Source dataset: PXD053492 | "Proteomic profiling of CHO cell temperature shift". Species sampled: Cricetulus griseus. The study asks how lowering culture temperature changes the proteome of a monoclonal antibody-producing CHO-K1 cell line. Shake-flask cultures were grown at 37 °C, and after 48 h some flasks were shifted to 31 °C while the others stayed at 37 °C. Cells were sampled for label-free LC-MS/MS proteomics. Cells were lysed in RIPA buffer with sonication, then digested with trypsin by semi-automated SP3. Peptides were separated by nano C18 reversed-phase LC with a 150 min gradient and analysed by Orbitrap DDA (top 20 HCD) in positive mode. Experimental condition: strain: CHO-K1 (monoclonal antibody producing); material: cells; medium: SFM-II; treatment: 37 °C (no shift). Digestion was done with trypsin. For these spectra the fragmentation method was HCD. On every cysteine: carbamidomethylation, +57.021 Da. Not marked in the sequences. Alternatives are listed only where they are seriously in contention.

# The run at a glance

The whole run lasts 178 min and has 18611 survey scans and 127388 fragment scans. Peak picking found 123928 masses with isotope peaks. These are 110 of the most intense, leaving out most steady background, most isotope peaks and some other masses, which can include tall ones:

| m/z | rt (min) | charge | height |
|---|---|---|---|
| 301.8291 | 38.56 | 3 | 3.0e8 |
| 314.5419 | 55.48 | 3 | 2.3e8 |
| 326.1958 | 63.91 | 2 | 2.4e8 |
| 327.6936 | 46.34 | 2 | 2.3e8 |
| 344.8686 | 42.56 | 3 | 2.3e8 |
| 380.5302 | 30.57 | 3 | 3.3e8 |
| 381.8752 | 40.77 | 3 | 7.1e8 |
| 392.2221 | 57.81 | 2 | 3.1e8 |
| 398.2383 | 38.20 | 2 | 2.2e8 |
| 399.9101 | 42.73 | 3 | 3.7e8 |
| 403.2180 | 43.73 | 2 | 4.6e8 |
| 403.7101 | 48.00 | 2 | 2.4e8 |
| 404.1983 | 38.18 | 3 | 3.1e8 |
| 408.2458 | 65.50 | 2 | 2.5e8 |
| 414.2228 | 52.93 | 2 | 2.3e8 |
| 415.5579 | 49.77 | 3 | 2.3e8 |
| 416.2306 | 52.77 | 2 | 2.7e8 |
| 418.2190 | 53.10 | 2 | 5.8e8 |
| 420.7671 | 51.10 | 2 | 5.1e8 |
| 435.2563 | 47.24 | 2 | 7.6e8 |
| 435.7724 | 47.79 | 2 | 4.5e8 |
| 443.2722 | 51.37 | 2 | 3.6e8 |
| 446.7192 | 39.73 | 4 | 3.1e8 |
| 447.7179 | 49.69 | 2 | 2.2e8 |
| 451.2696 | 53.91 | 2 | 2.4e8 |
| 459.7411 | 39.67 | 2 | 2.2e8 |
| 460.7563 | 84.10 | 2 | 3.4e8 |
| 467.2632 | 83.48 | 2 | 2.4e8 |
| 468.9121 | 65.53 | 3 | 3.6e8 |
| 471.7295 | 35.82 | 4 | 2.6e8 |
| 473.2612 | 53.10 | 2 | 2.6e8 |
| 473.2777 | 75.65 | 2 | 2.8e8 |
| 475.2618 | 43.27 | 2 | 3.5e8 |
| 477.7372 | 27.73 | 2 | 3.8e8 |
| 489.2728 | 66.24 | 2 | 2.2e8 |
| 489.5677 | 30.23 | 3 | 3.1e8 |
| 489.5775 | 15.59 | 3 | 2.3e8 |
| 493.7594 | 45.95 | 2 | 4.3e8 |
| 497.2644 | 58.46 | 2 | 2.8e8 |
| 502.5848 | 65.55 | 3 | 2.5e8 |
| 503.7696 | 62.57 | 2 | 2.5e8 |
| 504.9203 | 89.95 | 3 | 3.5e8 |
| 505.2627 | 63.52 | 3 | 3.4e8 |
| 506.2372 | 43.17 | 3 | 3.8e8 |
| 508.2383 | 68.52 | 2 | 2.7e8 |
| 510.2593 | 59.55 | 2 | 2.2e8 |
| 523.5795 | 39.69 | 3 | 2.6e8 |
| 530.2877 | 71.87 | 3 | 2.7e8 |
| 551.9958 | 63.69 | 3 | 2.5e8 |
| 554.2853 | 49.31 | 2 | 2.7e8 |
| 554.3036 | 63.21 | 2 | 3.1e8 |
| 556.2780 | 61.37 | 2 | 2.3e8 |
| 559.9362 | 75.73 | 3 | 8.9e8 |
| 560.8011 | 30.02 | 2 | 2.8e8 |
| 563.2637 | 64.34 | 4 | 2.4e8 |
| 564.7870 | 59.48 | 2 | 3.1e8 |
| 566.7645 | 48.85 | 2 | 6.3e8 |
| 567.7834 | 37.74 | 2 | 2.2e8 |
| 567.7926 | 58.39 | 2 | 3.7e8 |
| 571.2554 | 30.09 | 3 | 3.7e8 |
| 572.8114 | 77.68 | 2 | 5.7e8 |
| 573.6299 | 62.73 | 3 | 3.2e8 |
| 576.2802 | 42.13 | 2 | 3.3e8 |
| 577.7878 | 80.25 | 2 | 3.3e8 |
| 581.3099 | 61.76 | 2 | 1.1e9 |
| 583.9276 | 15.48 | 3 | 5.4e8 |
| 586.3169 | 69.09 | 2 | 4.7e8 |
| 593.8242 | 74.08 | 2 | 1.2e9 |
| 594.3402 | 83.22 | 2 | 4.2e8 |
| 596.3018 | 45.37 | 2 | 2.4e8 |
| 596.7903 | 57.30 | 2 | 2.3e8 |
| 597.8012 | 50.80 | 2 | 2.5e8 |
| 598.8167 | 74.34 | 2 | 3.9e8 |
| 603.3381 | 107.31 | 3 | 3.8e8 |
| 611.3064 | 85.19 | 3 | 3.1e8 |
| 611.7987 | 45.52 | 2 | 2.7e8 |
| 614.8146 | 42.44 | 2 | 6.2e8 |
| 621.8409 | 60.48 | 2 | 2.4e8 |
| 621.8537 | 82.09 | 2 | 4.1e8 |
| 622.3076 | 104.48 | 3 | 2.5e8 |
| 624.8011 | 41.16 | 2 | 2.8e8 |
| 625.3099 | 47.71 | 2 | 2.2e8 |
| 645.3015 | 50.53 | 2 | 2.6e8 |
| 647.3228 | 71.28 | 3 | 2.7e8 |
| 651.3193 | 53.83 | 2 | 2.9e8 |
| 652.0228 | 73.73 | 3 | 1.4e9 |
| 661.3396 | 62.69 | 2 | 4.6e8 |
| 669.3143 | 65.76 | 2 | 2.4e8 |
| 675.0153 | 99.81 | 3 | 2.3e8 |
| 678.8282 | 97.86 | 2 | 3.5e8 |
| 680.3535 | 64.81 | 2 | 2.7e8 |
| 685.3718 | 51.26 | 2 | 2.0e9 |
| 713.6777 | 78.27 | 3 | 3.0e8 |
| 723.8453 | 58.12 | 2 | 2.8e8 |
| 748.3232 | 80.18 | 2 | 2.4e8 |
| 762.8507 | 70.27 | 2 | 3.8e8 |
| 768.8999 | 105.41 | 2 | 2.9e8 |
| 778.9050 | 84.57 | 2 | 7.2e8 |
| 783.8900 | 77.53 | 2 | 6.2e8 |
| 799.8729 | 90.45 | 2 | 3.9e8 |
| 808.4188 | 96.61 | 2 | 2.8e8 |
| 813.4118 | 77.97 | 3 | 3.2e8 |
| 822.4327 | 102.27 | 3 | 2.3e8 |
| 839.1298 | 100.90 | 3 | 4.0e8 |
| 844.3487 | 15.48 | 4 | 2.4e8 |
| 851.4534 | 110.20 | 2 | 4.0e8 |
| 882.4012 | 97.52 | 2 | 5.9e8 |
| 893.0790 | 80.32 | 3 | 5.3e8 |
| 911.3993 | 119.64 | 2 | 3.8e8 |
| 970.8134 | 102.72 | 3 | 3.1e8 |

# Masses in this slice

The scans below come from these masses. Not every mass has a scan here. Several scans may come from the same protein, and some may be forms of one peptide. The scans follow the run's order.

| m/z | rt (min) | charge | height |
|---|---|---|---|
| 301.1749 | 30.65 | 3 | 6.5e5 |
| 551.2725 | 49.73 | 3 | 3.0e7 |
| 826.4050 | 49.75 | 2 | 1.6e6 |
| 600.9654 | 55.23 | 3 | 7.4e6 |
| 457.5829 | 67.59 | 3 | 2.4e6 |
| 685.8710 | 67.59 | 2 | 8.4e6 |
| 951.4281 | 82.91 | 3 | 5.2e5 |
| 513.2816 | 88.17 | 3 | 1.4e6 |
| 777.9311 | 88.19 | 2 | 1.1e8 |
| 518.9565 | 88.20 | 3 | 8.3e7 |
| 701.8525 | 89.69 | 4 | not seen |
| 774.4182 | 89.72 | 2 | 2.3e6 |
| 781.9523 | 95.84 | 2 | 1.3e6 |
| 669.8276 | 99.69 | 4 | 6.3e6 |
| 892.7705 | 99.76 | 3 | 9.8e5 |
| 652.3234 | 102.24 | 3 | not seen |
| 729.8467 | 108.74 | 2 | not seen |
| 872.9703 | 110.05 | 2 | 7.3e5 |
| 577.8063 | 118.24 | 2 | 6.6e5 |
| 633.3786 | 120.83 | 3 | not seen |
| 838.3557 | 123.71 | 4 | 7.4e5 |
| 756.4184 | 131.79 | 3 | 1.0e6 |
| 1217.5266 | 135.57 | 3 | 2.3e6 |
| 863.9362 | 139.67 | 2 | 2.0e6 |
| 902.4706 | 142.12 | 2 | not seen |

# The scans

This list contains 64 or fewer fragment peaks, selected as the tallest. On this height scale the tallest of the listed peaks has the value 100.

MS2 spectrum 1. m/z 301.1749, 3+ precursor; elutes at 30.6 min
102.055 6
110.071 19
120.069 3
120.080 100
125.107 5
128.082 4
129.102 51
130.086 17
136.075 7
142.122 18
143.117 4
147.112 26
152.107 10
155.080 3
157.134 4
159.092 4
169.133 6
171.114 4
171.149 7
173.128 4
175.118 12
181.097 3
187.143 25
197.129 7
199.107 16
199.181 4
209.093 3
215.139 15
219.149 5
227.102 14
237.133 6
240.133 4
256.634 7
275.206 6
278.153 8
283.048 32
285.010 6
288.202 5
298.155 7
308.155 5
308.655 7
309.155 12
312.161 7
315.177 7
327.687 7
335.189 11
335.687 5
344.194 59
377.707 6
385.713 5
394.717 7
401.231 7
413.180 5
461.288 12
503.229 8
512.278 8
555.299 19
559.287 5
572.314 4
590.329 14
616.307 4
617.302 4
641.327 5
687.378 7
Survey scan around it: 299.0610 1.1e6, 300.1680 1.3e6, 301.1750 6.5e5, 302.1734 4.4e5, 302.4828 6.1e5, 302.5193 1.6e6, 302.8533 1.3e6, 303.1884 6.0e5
Top hit: LTPEWKK, probability 99%
Protein: Protein disulfide-isomerase A6 (Pdia6, A0A8C2MCQ6)
Fragment annotation: 147.112 (y1 +K), 275.206 (y2 +K), 461.288 (y3 +W), 590.329 (y4 +E), 687.378 (y5 +P), 344.194 (y5²⁺), 394.717 (y6²⁺ +T), 215.139 (b2 +LT), 129.102 (y1-H2O), 130.086 (y1-NH3), 572.314 (y4-H2O), 335.189 (y5-H2O²⁺), 385.713 (y6-H2O²⁺), 197.129 (b2-H2O), 187.143 (a2), 413.180 (internal PEW), 102.055 (E immonium), 159.092 (W immonium)

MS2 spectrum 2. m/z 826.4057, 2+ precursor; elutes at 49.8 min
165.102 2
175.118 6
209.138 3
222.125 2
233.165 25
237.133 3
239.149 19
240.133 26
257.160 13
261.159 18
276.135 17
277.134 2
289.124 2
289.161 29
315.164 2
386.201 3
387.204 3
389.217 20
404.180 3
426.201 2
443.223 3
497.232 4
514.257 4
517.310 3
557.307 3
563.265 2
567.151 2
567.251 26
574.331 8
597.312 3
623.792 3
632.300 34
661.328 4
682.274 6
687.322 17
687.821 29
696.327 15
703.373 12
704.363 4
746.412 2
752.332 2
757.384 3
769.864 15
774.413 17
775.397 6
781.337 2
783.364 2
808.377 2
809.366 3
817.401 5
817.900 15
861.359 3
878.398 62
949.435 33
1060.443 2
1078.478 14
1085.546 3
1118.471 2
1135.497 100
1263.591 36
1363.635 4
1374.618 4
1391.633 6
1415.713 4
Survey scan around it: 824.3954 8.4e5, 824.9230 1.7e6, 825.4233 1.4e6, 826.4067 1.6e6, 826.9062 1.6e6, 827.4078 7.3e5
Top hit: IFQKGEAPVDYDGGR, probability 99%
Protein: Protein disulfide-isomerase A6 (Pdia6, A0A8C2MCQ6)
Fragment annotation: 175.118 (y1 +R), 289.161 (y3 +GG), 567.251 (y5 +YD), 682.274 (y6 +D), 781.337 (y7 +V), 878.398 (y8 +P), 949.435 (y9 +A), 1078.478 (y10 +E), 1135.497 (y11 +G), 1263.591 (y12 +K), 632.300 (y12²⁺), 1391.633 (y13 +Q), 696.327 (y13²⁺), 769.864 (y14²⁺ +F), 261.159 (b2 +IF), 389.217 (b3 +Q), 517.310 (b4 +K), 574.331 (b5 +G), 703.373 (b6 +E), 774.413 (b7 +A), 1085.546 (b10 +PVD), 1363.635 (b12 +YD), 1118.471 (y11-NH3), 623.792 (y12-NH3²⁺), 1374.618 (y13-NH3), 687.322 (y13-H2O²⁺), 687.821 (y13-NH3²⁺), 557.307 (b5-NH3), 757.384 (b7-NH3), 233.165 (a2), 746.412 (a7), 817.401 (p-H2O²⁺), 817.900 (p-NH3²⁺), 257.160 (internal QK), 276.135 (internal FQ), 315.164 (internal KGE), 386.201 (internal KGEA), 443.223 (internal QKGE)

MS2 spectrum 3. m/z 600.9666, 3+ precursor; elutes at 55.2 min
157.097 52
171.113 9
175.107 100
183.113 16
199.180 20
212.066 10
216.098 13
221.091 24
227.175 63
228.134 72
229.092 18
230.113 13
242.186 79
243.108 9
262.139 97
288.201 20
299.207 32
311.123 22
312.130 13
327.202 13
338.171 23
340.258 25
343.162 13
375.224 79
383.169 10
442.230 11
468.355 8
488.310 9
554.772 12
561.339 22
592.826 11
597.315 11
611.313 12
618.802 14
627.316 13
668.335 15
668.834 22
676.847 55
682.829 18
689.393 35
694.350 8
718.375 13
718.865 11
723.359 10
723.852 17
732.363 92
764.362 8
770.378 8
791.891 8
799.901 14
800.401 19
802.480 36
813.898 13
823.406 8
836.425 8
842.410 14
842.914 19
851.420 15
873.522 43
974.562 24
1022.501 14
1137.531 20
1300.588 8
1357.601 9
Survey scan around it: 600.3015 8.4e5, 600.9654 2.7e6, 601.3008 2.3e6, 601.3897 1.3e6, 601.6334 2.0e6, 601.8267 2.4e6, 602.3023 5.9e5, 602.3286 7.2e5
Top hit: VGAVDADKHQSLGGQYGV, probability 99%
Protein: Protein disulfide-isomerase A6 (Pdia6, A0A8C2MCQ6)
Fragment annotation: 175.107 (y2 +GV), 338.171 (y3 +Y), 851.420 (y17²⁺), 157.097 (b2 +VG), 228.134 (b3 +A), 327.202 (b4 +V), 442.230 (b5 +D), 554.772 (b11²⁺), 611.313 (b12²⁺ +L), 668.335 (b14²⁺ +GG), 732.363 (b15²⁺ +Q), 813.898 (b16²⁺ +Y), 842.410 (b17²⁺ +G), 723.359 (b15-H2O²⁺), 723.852 (b15-NH3²⁺), 299.207 (a4), 243.108 (internal GGQ), 343.162 (internal GAVD), 668.834 (b14²⁺+i), 842.914 (b17²⁺+i)

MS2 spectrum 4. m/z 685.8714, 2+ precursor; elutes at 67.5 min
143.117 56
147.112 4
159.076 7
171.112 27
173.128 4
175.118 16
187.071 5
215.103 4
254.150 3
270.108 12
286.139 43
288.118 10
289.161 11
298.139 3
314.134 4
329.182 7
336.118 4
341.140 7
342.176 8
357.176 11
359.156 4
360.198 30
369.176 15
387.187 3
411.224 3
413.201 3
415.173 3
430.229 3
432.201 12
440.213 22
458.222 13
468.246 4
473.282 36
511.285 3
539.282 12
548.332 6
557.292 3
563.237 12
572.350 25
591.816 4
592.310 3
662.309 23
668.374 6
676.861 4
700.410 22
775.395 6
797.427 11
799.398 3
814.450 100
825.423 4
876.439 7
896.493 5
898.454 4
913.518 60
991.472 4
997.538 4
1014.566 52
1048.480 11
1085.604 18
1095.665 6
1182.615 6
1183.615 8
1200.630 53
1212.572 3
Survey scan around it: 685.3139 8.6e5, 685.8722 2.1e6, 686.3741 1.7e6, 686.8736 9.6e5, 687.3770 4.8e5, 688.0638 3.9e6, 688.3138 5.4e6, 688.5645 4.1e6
Top hit: AVDATVNQVLANR, probability 99%
Protein: Protein disulfide-isomerase A6 (Pdia6, A0A8C2MCQ6)
Fragment annotation: 175.118 (y1 +R), 289.161 (y2 +N), 360.198 (y3 +A), 473.282 (y4 +L), 572.350 (y5 +V), 700.410 (y6 +Q), 814.450 (y7 +N), 913.518 (y8 +V), 1014.566 (y9 +T), 1085.604 (y10 +A), 1200.630 (y11 +D), 171.112 (b2 +AV), 286.139 (b3 +D), 357.176 (b4 +A), 458.222 (b5 +T), 557.292 (b6 +V), 799.398 (b8 +NQ), 898.454 (b9 +V), 797.427 (y7-NH3), 896.493 (y8-NH3), 997.538 (y9-NH3), 1182.615 (y11-H2O), 591.816 (y11-H2O²⁺), 592.310 (y11-NH3²⁺), 440.213 (b5-H2O), 539.282 (b6-H2O), 143.117 (a2), 329.182 (a4), 430.229 (a5), 676.861 (p-H2O²⁺), 159.076 (internal DA-CO), 187.071 (internal DA), 215.103 (internal VD), 270.108 (internal DAT-H2O), 288.118 (internal DAT), 342.176 (internal VNQ), 387.187 (internal VDAT), 1183.615 (y11-H2O+i)

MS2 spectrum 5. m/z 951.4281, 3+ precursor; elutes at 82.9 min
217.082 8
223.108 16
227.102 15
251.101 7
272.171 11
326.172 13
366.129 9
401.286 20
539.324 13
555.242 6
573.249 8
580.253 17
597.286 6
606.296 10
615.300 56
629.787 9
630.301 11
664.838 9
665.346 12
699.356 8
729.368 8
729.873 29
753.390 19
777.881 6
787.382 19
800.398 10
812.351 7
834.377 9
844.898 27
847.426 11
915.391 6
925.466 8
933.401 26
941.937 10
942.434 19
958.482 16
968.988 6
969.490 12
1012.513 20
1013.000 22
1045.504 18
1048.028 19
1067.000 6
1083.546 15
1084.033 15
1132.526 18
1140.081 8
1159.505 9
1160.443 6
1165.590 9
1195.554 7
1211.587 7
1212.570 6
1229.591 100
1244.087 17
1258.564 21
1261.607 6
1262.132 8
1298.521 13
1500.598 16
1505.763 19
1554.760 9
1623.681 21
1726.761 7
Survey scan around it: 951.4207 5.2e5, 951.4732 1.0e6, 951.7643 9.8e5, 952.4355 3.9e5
Top hit: SYDPPCPGHWTPEVPSSGTTCPGLPR, probability 99%
Protein: Nucleolar protein 3 isoform X1 (Nol3, A0A9J7FP73)
Fragment annotation: 272.171 (y2 +PR), 539.324 (y5 +PGL), 699.356 (y6 +C), 800.398 (y7 +T), 958.482 (y9 +GT), 1045.504 (y10 +S), 1132.526 (y11 +S), 1229.591 (y12 +P), 615.300 (y12²⁺), 664.838 (y13²⁺ +V), 729.368 (y14²⁺ +E), 1554.760 (y15 +P), 777.881 (y15²⁺), 1067.000 (y20²⁺), 1195.554 (y22²⁺ +PC), 1244.087 (y23²⁺ +P), 251.101 (b2 +SY), 366.129 (b3 +D), 1298.521 (b11), 1623.681 (b14 +PEV), 812.351 (b14²⁺), 1211.587 (y12-H2O), 1212.570 (y12-NH3), 606.296 (y12-H2O²⁺), 223.108 (a2), 227.102 (internal PE), 326.172 (internal PEV), 597.286 (internal PEVPSS), 665.346 (y13²⁺+i)

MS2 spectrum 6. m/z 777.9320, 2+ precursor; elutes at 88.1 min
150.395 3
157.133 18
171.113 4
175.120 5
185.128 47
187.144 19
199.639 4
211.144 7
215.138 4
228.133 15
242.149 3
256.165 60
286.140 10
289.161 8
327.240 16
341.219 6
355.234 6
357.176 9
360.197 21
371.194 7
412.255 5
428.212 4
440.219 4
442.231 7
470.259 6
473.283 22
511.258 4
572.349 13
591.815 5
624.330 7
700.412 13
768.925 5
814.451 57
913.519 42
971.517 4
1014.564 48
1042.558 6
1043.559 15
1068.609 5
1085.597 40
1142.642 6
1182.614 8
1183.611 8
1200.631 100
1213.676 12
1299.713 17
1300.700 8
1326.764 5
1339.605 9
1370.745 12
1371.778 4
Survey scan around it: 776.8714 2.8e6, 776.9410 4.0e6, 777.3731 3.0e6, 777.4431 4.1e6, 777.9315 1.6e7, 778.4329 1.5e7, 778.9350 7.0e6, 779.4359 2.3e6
Against scan 4, this peptide measures about 184.12 Da heavier. The peaks in common include that scan's y4, y5, y6, y7, y8, y9, y10 and y11. Moved by the same mass: scan 4's b2 to 355.234 (b4 here), b3 to 470.259 (b5 here).
Top hit: LAAVDATVNQVLANR, probability 99%
Protein: Protein disulfide-isomerase A6 (Pdia6, A0A8C2MCQ6)
Fragment annotation: 175.120 (y1 +R), 289.161 (y2 +N), 360.197 (y3 +A), 473.283 (y4 +L), 572.349 (y5 +V), 700.412 (y6 +Q), 814.451 (y7 +N), 913.519 (y8 +V), 1014.564 (y9 +T), 1085.597 (y10 +A), 1200.631 (y11 +D), 1299.713 (y12 +V), 1370.745 (y13 +A), 185.128 (b2 +LA), 256.165 (b3 +A), 355.234 (b4 +V), 470.259 (b5 +D), 1182.614 (y11-H2O), 1183.611 (y11-NH3), 591.815 (y11-H2O²⁺), 624.330 (b7-H2O), 157.133 (a2), 327.240 (a4), 768.925 (p-H2O²⁺), 171.113 (internal AV), 228.133 (internal QV), 242.149 (internal AAV), 286.140 (internal AVD), 341.219 (internal QVL), 357.176 (internal AAVD), 412.255 (internal QVLA)

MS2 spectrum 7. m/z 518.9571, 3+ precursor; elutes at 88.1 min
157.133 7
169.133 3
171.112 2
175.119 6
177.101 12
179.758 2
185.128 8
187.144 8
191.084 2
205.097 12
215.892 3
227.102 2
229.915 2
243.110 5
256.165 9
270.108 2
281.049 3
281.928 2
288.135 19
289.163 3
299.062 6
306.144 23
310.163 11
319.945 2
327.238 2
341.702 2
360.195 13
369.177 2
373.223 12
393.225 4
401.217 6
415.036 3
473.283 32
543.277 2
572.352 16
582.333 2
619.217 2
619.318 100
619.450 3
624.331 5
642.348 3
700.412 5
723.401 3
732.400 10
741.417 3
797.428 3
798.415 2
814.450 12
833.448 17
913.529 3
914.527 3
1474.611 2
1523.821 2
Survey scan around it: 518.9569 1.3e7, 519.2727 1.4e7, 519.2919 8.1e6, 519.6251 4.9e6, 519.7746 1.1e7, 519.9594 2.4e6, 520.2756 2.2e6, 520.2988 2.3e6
The same neutral mass as scan 6, in a different charge state and at about the same time. The peaks in common include that scan's y1, y2, y3, y4, y5, y6, y7 and y8.
Top hit: LAAVDATVNQVLANR, probability 99%
Protein: Protein disulfide-isomerase A6 (Pdia6, A0A8C2MCQ6)
Fragment annotation: 175.119 (y1 +R), 289.163 (y2 +N), 360.195 (y3 +A), 473.283 (y4 +L), 572.352 (y5 +V), 700.412 (y6 +Q), 814.450 (y7 +N), 913.529 (y8 +V), 185.128 (b2 +LA), 256.165 (b3 +A), 642.348 (b7), 741.417 (b8 +V), 797.428 (y7-NH3), 624.331 (b7-H2O), 723.401 (b8-H2O), 157.133 (a2), 914.527 (y8+i)
Probably mixed in: GFTIPEAFR (2+, m/z 519.27): 205.097 (b2), 306.144 (b3), 393.225 (y3), 619.318 (y5), 732.400 (y6), 833.448 (y7)

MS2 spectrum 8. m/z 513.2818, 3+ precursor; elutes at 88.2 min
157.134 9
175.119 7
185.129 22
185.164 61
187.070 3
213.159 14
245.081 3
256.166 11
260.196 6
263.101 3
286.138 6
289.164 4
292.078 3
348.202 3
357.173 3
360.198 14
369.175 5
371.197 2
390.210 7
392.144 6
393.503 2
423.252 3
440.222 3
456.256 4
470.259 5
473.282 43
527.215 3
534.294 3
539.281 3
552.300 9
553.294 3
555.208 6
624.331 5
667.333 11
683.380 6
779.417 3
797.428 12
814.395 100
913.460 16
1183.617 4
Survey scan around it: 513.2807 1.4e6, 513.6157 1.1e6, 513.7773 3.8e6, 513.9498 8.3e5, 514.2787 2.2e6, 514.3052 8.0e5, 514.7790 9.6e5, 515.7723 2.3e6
Top hit: LAAVDATVNQ[Ammonia-loss]VLANR, probability 45%; or LAAVDATVN[Ammonia-loss]QVLANR, probability 30%; or something else, probability 25%
Protein: Protein disulfide-isomerase A6 (Pdia6, A0A8C2MCQ6), if the peptide is right
Fragment annotation for the leading candidate: 175.119 (y1 +R), 289.164 (y2 +N), 360.198 (y3 +A), 473.282 (y4 +L), 683.380 (y6 +Q[Ammonia-loss]V), 797.428 (y7 +N), 1183.617 (y11), 185.129 (b2 +LA), 256.166 (b3 +A), 470.259 (b5 +VD), 456.256 (y4-NH3), 624.331 (b7-H2O), 157.134 (a2), 286.138 (internal AVD)

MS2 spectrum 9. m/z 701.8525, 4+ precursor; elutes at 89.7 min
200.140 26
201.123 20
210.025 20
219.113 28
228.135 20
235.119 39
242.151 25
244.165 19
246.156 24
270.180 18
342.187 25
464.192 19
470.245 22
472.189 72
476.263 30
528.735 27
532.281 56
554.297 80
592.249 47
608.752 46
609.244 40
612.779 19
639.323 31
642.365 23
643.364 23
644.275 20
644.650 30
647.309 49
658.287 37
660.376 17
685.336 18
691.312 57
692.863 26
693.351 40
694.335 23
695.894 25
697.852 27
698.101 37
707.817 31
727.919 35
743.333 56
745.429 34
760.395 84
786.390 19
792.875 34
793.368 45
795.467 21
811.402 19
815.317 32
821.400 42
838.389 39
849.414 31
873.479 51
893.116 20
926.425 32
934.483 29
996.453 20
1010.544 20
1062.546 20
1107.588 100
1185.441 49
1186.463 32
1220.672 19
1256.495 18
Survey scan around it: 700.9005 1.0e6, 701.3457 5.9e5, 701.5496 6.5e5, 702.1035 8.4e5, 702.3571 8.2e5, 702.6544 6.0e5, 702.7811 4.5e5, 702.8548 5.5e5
Top hit: KMCEEHQLCVVAVLPHILDTGAAGR, probability 99%
Protein: Protein disulfide-isomerase A6 (Pdia6, A0A8C2MCQ6)
Fragment annotation: 532.281 (y6), 647.309 (y7 +D), 760.395 (y8 +L), 873.479 (y9 +I), 1010.544 (y10 +H), 1107.588 (y11 +P), 554.297 (y11²⁺), 1220.672 (y12 +L), 660.376 (y13²⁺ +V), 695.894 (y14²⁺ +A), 745.429 (y15²⁺ +V), 815.317 (b6), 472.189 (b7²⁺ +Q), 528.735 (b8²⁺ +L), 608.752 (b9²⁺ +C), 658.287 (b10²⁺ +V), 707.817 (b11²⁺ +V), 743.333 (b12²⁺ +A), 792.875 (b13²⁺ +V), 849.414 (b14²⁺ +L), 644.650 (b16³⁺ +PH), 235.119 (internal PH), 242.151 (internal QL), 270.180 (internal VVA)

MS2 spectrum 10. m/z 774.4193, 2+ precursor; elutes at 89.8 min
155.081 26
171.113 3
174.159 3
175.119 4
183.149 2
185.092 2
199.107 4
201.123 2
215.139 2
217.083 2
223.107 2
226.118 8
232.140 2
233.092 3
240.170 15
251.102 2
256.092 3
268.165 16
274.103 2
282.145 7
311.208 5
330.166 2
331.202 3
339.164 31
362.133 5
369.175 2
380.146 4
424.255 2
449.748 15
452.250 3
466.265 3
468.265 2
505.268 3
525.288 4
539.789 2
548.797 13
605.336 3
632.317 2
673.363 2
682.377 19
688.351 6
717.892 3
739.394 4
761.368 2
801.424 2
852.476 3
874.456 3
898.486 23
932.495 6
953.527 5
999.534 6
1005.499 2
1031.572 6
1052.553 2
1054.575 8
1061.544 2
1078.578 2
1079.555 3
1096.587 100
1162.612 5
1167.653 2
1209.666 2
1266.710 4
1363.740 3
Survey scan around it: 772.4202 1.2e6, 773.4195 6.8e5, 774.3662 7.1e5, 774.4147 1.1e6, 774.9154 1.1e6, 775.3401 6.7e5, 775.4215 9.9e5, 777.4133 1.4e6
Top hit: [Acetyl]-AAPGLPTPLYGHVGR, probability 99%
Protein: Methyltransferase HEMK2 (N6amt1, A0A8C2QGD3)
Fragment annotation: 175.119 (y1 +R), 232.140 (y2 +G), 468.265 (y4 +HV), 525.288 (y5 +G), 688.351 (y6 +Y), 801.424 (y7 +L), 898.486 (y8 +P), 449.748 (y8²⁺), 999.534 (y9 +T), 1096.587 (y10 +P), 548.797 (y10²⁺), 1209.666 (y11 +L), 605.336 (y11²⁺), 1363.740 (y13 +PG), 682.377 (y13²⁺), 717.892 (y14²⁺ +A), 185.092 (b2 +[Acetyl]-AA), 282.145 (b3 +P), 339.164 (b4 +G), 452.250 (b5 +L), 1078.578 (y10-H2O), 1079.555 (y10-NH3), 539.789 (y10-H2O²⁺), 673.363 (y13-H2O²⁺), 424.255 (a5), 155.081 (internal PG), 171.113 (internal GL), 199.107 (internal PT), 226.118 (internal APG), 268.165 (internal PGL), 466.265 (internal PGLPT)
Probably mixed in: YSELTTLTSQYIK (2+, m/z 773.90): 251.102 (b2), 380.146 (b3), 739.394 (y6), 852.476 (y7), 953.527 (y8), 1054.575 (y9), 1167.653 (y10)

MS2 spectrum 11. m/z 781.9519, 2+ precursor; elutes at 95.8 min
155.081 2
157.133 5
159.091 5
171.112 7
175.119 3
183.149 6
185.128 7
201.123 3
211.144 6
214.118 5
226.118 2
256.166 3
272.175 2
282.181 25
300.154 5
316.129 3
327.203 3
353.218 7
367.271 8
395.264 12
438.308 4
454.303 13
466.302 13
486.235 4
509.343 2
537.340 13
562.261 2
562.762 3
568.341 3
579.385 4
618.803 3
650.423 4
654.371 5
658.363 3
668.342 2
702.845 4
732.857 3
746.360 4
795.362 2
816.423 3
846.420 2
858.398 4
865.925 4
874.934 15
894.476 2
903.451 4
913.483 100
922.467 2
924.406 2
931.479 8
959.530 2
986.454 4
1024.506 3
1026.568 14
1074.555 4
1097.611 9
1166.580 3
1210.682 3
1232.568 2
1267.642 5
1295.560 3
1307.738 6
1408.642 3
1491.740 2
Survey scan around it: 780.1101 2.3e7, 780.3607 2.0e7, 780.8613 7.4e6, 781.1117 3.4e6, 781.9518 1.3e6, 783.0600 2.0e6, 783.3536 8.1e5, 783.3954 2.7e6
Top hit: [Gln->pyro-Glu]-QKIALLPNNAAELGK, probability 75%; or something else, probability 25%
Protein: Collagen and calcium binding EGF domains 1 (Ccbe1, A0A8C2MAG6), if the peptide is right
Fragment annotation: 816.423 (y8), 913.483 (y9 +P), 1026.568 (y10 +L), 1210.682 (y12 +AL), 353.218 (b3 +[Gln->pyro-Glu]-QKI), 537.340 (b5 +AL), 650.423 (b6 +L), 509.343 (a5), 300.154 (internal ELG), 395.264 (internal ALLP)

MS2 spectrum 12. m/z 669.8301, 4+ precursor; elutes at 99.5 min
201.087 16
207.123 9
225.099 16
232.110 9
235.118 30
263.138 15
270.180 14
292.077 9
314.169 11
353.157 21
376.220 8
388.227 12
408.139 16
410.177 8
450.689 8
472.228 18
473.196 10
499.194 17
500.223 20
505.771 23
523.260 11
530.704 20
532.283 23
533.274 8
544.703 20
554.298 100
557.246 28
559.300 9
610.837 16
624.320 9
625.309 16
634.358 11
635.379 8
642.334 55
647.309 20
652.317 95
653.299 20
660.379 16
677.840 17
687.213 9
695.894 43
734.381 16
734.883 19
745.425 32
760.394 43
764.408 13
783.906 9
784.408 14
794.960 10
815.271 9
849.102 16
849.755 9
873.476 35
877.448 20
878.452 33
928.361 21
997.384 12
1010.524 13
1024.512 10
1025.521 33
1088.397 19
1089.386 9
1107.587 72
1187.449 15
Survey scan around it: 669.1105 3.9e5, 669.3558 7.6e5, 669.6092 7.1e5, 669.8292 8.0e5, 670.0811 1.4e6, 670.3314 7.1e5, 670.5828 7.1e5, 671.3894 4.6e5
Compared with scan 9, the neutral mass is about 128.09 Da lighter. The peaks in common include scan 9's y8, y9, y10, y11, y11²⁺, y13²⁺, y14²⁺ and y15²⁺. Moved by the same mass, divided by the ion's charge: that scan's b6 to 687.213 (b5 here), b7²⁺ to 408.139 (b6²⁺ here), b9²⁺ to 544.703 (b8²⁺ here).
Top hit: MCEEHQLCVVAVLPHILDTGAAGR, probability 99%
Protein: Protein disulfide-isomerase A6 (Pdia6, A0A8C2MCQ6)
Fragment annotation: 532.283 (y6), 647.309 (y7 +D), 760.394 (y8 +L), 873.476 (y9 +I), 1010.524 (y10 +H), 505.771 (y10²⁺), 1107.587 (y11 +P), 554.298 (y11²⁺), 610.837 (y12²⁺ +L), 660.379 (y13²⁺ +V), 695.894 (y14²⁺ +A), 745.425 (y15²⁺ +V), 794.960 (y16²⁺ +V), 849.102 (y23³⁺), 292.077 (b2 +MC), 687.213 (b5 +EEH), 815.271 (b6 +Q), 408.139 (b6²⁺), 928.361 (b7 +L), 1088.397 (b8 +C), 544.703 (b8²⁺), 1187.449 (b9 +V), 207.123 (internal PH-CO), 235.118 (internal PH), 270.180 (internal VVA)

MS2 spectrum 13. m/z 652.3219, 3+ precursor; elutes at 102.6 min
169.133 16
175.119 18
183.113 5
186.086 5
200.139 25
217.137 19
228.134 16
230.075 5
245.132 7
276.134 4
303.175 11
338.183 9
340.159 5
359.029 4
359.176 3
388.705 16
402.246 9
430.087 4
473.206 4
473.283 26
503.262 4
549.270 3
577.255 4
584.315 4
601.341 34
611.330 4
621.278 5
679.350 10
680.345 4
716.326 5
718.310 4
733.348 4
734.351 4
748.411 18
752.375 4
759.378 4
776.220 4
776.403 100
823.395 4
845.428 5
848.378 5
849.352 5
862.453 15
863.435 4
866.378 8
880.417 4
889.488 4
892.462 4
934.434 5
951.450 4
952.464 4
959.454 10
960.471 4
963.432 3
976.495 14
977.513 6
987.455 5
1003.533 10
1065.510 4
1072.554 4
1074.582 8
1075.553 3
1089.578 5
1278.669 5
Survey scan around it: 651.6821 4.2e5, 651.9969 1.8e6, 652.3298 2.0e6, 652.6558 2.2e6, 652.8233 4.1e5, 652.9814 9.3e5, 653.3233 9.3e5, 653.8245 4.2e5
Top hit: LMNDFSSALNNFQAVQR, probability 90%
Protein: Syntaxin-12 (Stx12, G3H204)
Fragment annotation: 175.119 (y1 +R), 303.175 (y2 +Q), 402.246 (y3 +V), 473.283 (y4 +A), 601.341 (y5 +Q), 748.411 (y6 +F), 862.453 (y7 +N), 976.495 (y8 +N), 1089.578 (y9 +L), 245.132 (b2 +LM), 359.176 (b3 +N), 866.378 (b8), 584.315 (y5-NH3), 845.428 (y7-NH3), 1072.554 (y9-NH3), 849.352 (b8-NH3), 217.137 (a2)

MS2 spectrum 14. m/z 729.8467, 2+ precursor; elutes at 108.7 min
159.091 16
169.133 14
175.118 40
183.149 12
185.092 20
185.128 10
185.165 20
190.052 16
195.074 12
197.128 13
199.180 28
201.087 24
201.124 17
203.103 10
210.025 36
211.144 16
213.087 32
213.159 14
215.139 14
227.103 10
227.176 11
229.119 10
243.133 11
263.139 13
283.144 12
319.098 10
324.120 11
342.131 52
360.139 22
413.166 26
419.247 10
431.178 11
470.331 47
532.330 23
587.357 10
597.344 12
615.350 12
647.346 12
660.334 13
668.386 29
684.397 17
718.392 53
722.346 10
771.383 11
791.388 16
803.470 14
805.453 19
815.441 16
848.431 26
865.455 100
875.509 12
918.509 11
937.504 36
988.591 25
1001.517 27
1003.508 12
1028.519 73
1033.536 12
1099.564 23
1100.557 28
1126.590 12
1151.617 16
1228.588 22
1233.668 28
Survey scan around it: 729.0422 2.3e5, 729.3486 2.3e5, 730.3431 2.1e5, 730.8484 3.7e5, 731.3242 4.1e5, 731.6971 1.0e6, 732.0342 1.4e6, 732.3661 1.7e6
Top hit: ETEAYFADLIMR, probability 99%
Protein: S1 RNA-binding domain-containing protein 1 (Srbd1, A0A9J7GYE9)
Fragment annotation: 175.118 (y1 +R), 419.247 (y3 +IM), 532.330 (y4 +L), 647.346 (y5 +D), 718.392 (y6 +A), 865.455 (y7 +F), 1028.519 (y8 +Y), 1099.564 (y9 +A), 1228.588 (y10 +E), 360.139 (b3 +ETE), 431.178 (b4 +A), 848.431 (y7-NH3), 213.087 (b2-H2O), 342.131 (b3-H2O), 413.166 (b4-H2O), 203.103 (a2)

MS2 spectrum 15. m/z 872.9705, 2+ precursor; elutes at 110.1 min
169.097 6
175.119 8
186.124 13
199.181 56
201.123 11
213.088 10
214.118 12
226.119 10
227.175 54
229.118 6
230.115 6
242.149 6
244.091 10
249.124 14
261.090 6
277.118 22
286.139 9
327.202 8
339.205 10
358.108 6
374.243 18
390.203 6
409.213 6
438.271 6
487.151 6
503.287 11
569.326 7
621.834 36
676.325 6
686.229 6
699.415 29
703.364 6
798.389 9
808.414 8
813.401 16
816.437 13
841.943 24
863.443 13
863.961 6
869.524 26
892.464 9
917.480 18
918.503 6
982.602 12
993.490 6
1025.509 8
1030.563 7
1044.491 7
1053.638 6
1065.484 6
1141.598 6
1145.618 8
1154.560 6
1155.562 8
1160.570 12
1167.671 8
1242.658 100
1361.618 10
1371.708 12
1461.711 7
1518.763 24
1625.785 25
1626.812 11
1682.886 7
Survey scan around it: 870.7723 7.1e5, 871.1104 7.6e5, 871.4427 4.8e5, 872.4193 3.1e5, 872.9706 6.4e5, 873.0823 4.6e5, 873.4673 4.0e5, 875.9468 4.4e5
Top hit: LIFEPDLTLEEVQAK, probability 99%
Protein: Beta-1,4-galactosyltransferase 4 (B4GALT4, Q80WN7)
Fragment annotation: 703.364 (y6), 816.437 (y7 +L), 917.480 (y8 +T), 1030.563 (y9 +L), 1145.618 (y10 +D), 1242.658 (y11 +P), 621.834 (y11²⁺), 1371.708 (y12 +E), 1518.763 (y13 +F), 227.175 (b2 +LI), 374.243 (b3 +F), 503.287 (b4 +E), 201.123 (y2-NH3), 199.181 (a2), 863.961 (p-H2O²⁺), 213.088 (internal PD), 229.118 (internal DL), 249.124 (internal FE-CO), 277.118 (internal FE), 390.203 (internal IFE)

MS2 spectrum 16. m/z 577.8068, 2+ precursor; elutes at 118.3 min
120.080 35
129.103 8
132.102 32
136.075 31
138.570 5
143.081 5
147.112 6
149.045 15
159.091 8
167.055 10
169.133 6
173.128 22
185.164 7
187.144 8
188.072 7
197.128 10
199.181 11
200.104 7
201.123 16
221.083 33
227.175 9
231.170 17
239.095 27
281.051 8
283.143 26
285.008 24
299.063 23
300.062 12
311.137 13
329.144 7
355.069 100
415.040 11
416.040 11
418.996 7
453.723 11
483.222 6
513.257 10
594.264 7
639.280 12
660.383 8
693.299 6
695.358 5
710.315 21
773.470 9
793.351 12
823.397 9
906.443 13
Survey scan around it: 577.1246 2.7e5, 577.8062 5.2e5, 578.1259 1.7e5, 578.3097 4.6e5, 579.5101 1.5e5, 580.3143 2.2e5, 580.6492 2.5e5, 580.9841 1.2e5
Top hit: YFAQEALTVL, probability 99%
Protein: Serine/threonine-protein phosphatase 2A 65 kDa regulatory subunit A alpha isoform isoform X2 (Ppp2r1a, A0A3L7IA09)
Fragment annotation: 132.102 (y1 +L), 231.170 (y2 +V), 311.137 (b2 +YF), 639.280 (b5 +AQE), 710.315 (b6 +A), 823.397 (b7 +L), 906.443 (b8-H2O), 283.143 (a2), 329.144 (internal AQE), 120.080 (F immonium), 136.075 (Y immonium)

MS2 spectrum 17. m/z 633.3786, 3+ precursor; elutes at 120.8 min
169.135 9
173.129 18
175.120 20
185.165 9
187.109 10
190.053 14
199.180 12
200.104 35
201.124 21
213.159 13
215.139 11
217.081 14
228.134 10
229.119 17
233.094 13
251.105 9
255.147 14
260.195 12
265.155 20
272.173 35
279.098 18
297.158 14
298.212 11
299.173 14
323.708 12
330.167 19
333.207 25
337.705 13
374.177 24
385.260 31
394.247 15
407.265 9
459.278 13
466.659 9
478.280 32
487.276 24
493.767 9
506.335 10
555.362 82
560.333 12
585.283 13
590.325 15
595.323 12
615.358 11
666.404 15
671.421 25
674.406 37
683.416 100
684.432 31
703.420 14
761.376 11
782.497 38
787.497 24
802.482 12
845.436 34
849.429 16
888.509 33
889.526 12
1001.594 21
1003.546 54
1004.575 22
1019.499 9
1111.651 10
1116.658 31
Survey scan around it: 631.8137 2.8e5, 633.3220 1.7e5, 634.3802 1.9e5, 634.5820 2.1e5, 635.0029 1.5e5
Top hit: VHIQPVITDLVQGLLPR, probability 98%
Protein: Methyltransferase HEMK2 (N6amt1, A0A8C2QGD3)
Fragment annotation: 175.120 (y1 +R), 272.173 (y2 +P), 385.260 (y3 +L), 555.362 (y5 +GL), 683.416 (y6 +Q), 782.497 (y7 +V), 1111.651 (y10 +TDL), 478.280 (b4), 674.406 (b6 +PV), 337.705 (b6²⁺), 787.497 (b7 +I), 394.247 (b7²⁺), 1003.546 (b9 +TD), 1116.658 (b10 +L), 255.147 (y2-NH3), 666.404 (y6-NH3), 493.767 (b9-NH3²⁺), 185.165 (internal VI-CO), 201.124 (internal DL-CO), 213.159 (internal VI), 215.139 (internal IT), 217.081 (internal TD), 228.134 (internal VQ), 229.119 (internal DL), 299.173 (internal QGL), 330.167 (internal ITD)

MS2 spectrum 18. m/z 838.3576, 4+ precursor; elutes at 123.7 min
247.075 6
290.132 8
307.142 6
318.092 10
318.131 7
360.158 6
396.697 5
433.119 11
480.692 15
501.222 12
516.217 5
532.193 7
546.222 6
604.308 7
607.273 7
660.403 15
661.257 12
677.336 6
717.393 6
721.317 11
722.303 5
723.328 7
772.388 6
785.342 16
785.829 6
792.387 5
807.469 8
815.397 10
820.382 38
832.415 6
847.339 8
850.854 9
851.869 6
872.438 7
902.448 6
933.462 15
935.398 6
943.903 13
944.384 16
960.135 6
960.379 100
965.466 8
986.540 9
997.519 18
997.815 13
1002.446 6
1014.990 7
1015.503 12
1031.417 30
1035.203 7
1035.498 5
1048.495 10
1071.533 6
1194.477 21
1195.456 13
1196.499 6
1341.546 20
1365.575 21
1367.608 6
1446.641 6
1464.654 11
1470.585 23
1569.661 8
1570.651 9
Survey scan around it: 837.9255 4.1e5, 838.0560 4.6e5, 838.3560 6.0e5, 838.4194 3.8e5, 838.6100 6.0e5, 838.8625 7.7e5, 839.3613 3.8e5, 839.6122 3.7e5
Top hit: DTFDKNVLDSDDVWMVEFYAP[Oxidation]WCGHCK, probability 60%; or DTFDKNVLDSDDVWMVEFYAPW[Oxidation]CGHCK, probability 40%
Protein: Protein disulfide-isomerase A6 (Pdia6, A0A8C2MCQ6)
Fragment annotation for the leading candidate: 307.142 (y2 +CK), 501.222 (y4 +GH), 661.257 (y5 +C), 847.339 (y6 +W), 960.379 (y7 +P[Oxidation]), 480.692 (y7²⁺), 1031.417 (y8 +A), 516.217 (y8²⁺), 1194.477 (y9 +Y), 1341.546 (y10 +F), 1470.585 (y11 +E), 1569.661 (y12 +V), 785.342 (y12²⁺), 850.854 (y13²⁺ +M), 943.903 (y14²⁺ +W), 607.273 (b5), 721.317 (b6 +N), 820.382 (b7 +V), 933.462 (b8 +L), 1048.495 (b9 +D), 1365.575 (b12 +SDD), 1464.654 (b13 +V), 935.398 (y14-NH3²⁺), 1446.641 (b13-H2O), 792.387 (a7), 318.092 (internal DSD), 360.158 (internal MVE), 433.119 (internal DSDD), 1570.651 (y12+i)

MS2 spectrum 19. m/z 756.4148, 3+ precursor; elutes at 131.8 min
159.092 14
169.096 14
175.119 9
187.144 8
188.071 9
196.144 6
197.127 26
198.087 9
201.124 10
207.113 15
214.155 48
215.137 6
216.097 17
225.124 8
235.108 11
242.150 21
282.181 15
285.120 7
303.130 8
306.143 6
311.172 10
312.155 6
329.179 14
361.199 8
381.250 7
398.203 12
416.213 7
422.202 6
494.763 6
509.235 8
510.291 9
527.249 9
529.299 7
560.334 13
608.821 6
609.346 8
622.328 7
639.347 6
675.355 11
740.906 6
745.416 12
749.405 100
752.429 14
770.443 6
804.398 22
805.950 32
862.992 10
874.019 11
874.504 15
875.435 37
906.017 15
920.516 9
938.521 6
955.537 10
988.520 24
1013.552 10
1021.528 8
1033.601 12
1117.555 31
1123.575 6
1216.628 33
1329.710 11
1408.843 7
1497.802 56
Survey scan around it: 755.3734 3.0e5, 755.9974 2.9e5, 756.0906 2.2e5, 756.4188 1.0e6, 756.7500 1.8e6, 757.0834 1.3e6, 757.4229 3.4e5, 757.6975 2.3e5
Top hit: QLSQSLLPAIVELAEDAKWR, probability 99%
Protein: Serine/threonine-protein phosphatase 2A 65 kDa regulatory subunit A alpha isoform isoform X2 (Ppp2r1a, A0A3L7IA09)
Fragment annotation: 175.119 (y1 +R), 361.199 (y2 +W), 560.334 (y4 +AK), 675.355 (y5 +D), 804.398 (y6 +E), 875.435 (y7 +A), 988.520 (y8 +L), 494.763 (y8²⁺), 1117.555 (y9 +E), 1216.628 (y10 +V), 608.821 (y10²⁺), 1329.710 (y11 +I), 1497.802 (y13 +PA), 749.405 (y13²⁺), 805.950 (y14²⁺ +L), 906.017 (y16²⁺ +SL), 1013.552 (y18²⁺ +SQ), 242.150 (b2 +QL), 329.179 (b3 +S), 770.443 (b7), 938.521 (b9 +PA), 225.124 (b2-NH3), 311.172 (b3-H2O), 312.155 (b3-NH3), 527.249 (b5-NH3), 639.347 (b6-H2O), 752.429 (b7-H2O), 920.516 (b9-H2O), 1033.601 (b10-H2O), 214.155 (a2), 169.096 (internal PA), 198.087 (internal SQ-H2O), 201.124 (internal LS), 216.097 (internal SQ), 282.181 (internal LPA), 285.120 (internal SQS-H2O), 303.130 (internal SQS), 381.250 (internal PAIV), 416.213 (internal LSQS), 510.291 (internal PAIVE), 159.092 (W immonium)

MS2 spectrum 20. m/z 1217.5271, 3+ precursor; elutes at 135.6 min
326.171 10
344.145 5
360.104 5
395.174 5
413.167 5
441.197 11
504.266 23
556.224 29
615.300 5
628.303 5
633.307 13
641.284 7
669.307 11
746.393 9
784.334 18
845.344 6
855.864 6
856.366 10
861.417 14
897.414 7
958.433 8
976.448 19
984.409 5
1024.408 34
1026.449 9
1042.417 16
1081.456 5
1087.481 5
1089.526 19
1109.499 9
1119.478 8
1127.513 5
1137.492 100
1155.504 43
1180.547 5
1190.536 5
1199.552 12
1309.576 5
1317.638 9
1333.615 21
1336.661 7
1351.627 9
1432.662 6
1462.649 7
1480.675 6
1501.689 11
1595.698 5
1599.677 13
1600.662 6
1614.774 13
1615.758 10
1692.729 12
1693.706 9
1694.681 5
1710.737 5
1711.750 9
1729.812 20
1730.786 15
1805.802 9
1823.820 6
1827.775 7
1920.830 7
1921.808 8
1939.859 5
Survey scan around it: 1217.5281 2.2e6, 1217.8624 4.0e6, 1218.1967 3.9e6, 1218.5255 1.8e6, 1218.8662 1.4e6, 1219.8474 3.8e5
Top hit: EPWDGRDGELPVEDDIDLS[Phospho]DVELDDLEKDEL, probability 98%
Protein: Protein disulfide-isomerase A6 (Pdia6, A0A8C2MCQ6)
Fragment annotation: 504.266 (y4), 633.307 (y5 +E), 746.393 (y6 +L), 861.417 (y7 +D), 976.448 (y8 +D), 1089.526 (y9 +L), 1317.638 (y11 +VE), 1432.662 (y12 +D), 1599.677 (y13 +S[Phospho]), 1827.775 (y15 +DL), 856.366 (b7), 1042.417 (b9 +GE), 1155.504 (b10 +L), 1351.627 (b12 +PV), 1480.675 (b13 +E), 1595.698 (b14 +D), 1710.737 (b15 +D), 855.864 (b15²⁺), 1823.820 (b16 +I), 1026.449 (b18²⁺ +DL), 615.300 (y5-H2O), 958.433 (y8-H2O), 1501.689 (y13-H3PO4), 1614.774 (y14-H3PO4), 1729.812 (y15-H3PO4), 1199.552 (y21-H3PO4²⁺), 395.174 (b3-H2O), 1024.408 (b9-H2O), 1137.492 (b10-H2O), 1333.615 (b12-H2O), 1462.649 (b13-H2O), 1692.729 (b15-H2O), 1693.706 (b15-NH3), 1805.802 (b16-H2O), 1920.830 (b17-H2O), 1921.808 (b17-NH3), 1127.513 (a10), 326.171 (internal PVE), 344.145 (internal VED), 360.104 (internal EDD), 441.197 (internal PVED), 556.224 (internal PVEDD), 669.307 (internal PVEDDI), 1711.750 (b15+i)

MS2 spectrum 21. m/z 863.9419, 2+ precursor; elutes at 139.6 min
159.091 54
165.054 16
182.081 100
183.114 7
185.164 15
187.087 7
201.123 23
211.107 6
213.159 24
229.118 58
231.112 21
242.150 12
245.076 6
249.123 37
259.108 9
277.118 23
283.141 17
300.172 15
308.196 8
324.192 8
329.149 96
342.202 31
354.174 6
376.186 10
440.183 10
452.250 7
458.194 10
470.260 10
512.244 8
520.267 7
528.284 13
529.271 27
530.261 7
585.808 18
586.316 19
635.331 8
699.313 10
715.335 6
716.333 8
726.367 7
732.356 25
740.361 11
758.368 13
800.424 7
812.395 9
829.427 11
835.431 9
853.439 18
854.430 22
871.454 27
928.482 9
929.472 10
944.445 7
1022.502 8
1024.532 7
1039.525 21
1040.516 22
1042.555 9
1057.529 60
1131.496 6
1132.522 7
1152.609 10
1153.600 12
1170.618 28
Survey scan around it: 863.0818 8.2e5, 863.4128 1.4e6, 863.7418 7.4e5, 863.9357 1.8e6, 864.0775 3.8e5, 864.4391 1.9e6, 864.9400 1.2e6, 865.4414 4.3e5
Top hit: EVIQSNSLWLVEFY, probability 90%
Protein: Protein disulfide-isomerase A6 (Pdia6, A0A8C2MCQ6)
Fragment annotation: 182.081 (y1 +Y), 329.149 (y2 +F), 458.194 (y3 +E), 229.118 (b2 +EV), 342.202 (b3 +I), 470.260 (b4 +Q), 758.368 (b7 +SNS), 871.454 (b8 +L), 1057.529 (b9 +W), 1170.618 (b10 +L), 440.183 (y3-H2O), 211.107 (b2-H2O), 324.192 (b3-H2O), 452.250 (b4-H2O), 740.361 (b7-H2O), 853.439 (b8-H2O), 854.430 (b8-NH3), 1039.525 (b9-H2O), 1152.609 (b10-H2O), 201.123 (a2), 185.164 (internal VI-CO), 213.159 (internal VI), 242.150 (internal IQ), 249.123 (internal EF-CO), 259.108 (internal EF-H2O), 277.118 (internal EF), 300.172 (internal LW), 376.186 (internal VEF), 528.284 (internal WLVE), 159.091 (W immonium)

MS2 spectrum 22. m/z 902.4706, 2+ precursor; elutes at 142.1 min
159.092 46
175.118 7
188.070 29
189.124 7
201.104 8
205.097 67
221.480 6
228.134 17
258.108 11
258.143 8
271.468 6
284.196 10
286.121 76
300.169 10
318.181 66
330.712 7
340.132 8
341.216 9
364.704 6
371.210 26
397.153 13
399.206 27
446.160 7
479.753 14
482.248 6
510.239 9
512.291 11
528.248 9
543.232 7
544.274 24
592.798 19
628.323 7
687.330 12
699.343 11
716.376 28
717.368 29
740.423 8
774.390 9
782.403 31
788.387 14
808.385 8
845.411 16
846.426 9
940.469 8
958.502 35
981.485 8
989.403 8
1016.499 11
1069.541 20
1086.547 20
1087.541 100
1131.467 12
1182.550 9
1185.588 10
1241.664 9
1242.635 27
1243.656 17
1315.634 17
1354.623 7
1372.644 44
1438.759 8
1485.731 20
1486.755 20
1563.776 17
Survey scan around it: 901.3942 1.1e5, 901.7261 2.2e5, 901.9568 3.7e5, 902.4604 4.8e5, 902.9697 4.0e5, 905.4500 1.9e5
Top hit: no reliable match

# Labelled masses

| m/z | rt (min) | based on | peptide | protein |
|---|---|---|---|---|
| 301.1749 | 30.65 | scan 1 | LTPEWKK | Pdia6 |
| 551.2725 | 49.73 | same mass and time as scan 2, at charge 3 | IFQKGEAPVDYDGGR | Pdia6 |
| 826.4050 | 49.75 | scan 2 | IFQKGEAPVDYDGGR | Pdia6 |
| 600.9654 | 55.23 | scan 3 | VGAVDADKHQSLGGQYGV | Pdia6 |
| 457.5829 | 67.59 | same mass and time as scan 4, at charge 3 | AVDATVNQVLANR | Pdia6 |
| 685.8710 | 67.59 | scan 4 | AVDATVNQVLANR | Pdia6 |
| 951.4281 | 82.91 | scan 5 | SYDPPCPGHWTPEVPSSGTTCPGLPR | Nol3 |
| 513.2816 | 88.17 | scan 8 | LAAVDATVNQ[Ammonia-loss]VLANR (only a guess) | Pdia6, if the peptide is right |
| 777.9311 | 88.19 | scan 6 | LAAVDATVNQVLANR | Pdia6 |
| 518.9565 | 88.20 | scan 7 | LAAVDATVNQVLANR | Pdia6 |
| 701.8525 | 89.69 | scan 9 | KMCEEHQLCVVAVLPHILDTGAAGR | Pdia6 |
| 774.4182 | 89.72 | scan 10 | [Acetyl]-AAPGLPTPLYGHVGR | N6amt1 |
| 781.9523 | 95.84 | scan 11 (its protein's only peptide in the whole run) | [Gln->pyro-Glu]-QKIALLPNNAAELGK (uncertain) | Ccbe1, if the peptide is right (rests on one peptide) |
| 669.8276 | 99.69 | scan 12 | MCEEHQLCVVAVLPHILDTGAAGR | Pdia6 |
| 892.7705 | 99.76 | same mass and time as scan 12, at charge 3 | MCEEHQLCVVAVLPHILDTGAAGR | Pdia6 |
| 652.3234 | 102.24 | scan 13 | LMNDFSSALNNFQAVQR | Stx12 |
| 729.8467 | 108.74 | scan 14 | ETEAYFADLIMR | Srbd1 |
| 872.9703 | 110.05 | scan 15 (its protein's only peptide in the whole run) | LIFEPDLTLEEVQAK | B4GALT4 (rests on one peptide) |
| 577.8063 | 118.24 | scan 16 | YFAQEALTVL | Ppp2r1a |
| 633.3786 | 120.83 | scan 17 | VHIQPVITDLVQGLLPR | N6amt1 |
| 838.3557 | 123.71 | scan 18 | DTFDKNVLDSDDVWMVEFYAP[Oxidation]WCGHCK (site uncertain) | Pdia6 |
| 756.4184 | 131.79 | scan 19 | QLSQSLLPAIVELAEDAKWR | Ppp2r1a |
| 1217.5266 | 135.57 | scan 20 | EPWDGRDGELPVEDDIDLS[Phospho]DVELDDLEKDEL | Pdia6 |
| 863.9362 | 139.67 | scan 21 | EVIQSNSLWLVEFY | Pdia6 |
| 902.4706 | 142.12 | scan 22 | not assigned | - |

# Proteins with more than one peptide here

- Scans 1, 2, 3, 4, 6, 7, 9, 12, 18, 20 and 21: 10 peptides of Protein disulfide-isomerase A6 (Pdia6, A0A8C2MCQ6). These scans cover residues 43-56, 66-72, 83-100, 173-199, 222-236, 247-261, 294-318 and 415-445 of its 445 residues. Scan 8 may belong here too.
- Scans 10 and 17: 2 peptides of Methyltransferase HEMK2 (N6amt1, A0A8C2QGD3). These scans cover residues 2-16 and 95-111 of its 214 residues.
- Scans 16 and 19: 2 peptides of Serine/threonine-protein phosphatase 2A 65 kDa regulatory subunit A alpha isoform isoform X2 (Ppp2r1a, A0A3L7IA09). These scans cover residues 399-418 and 577-586 of its 589 residues.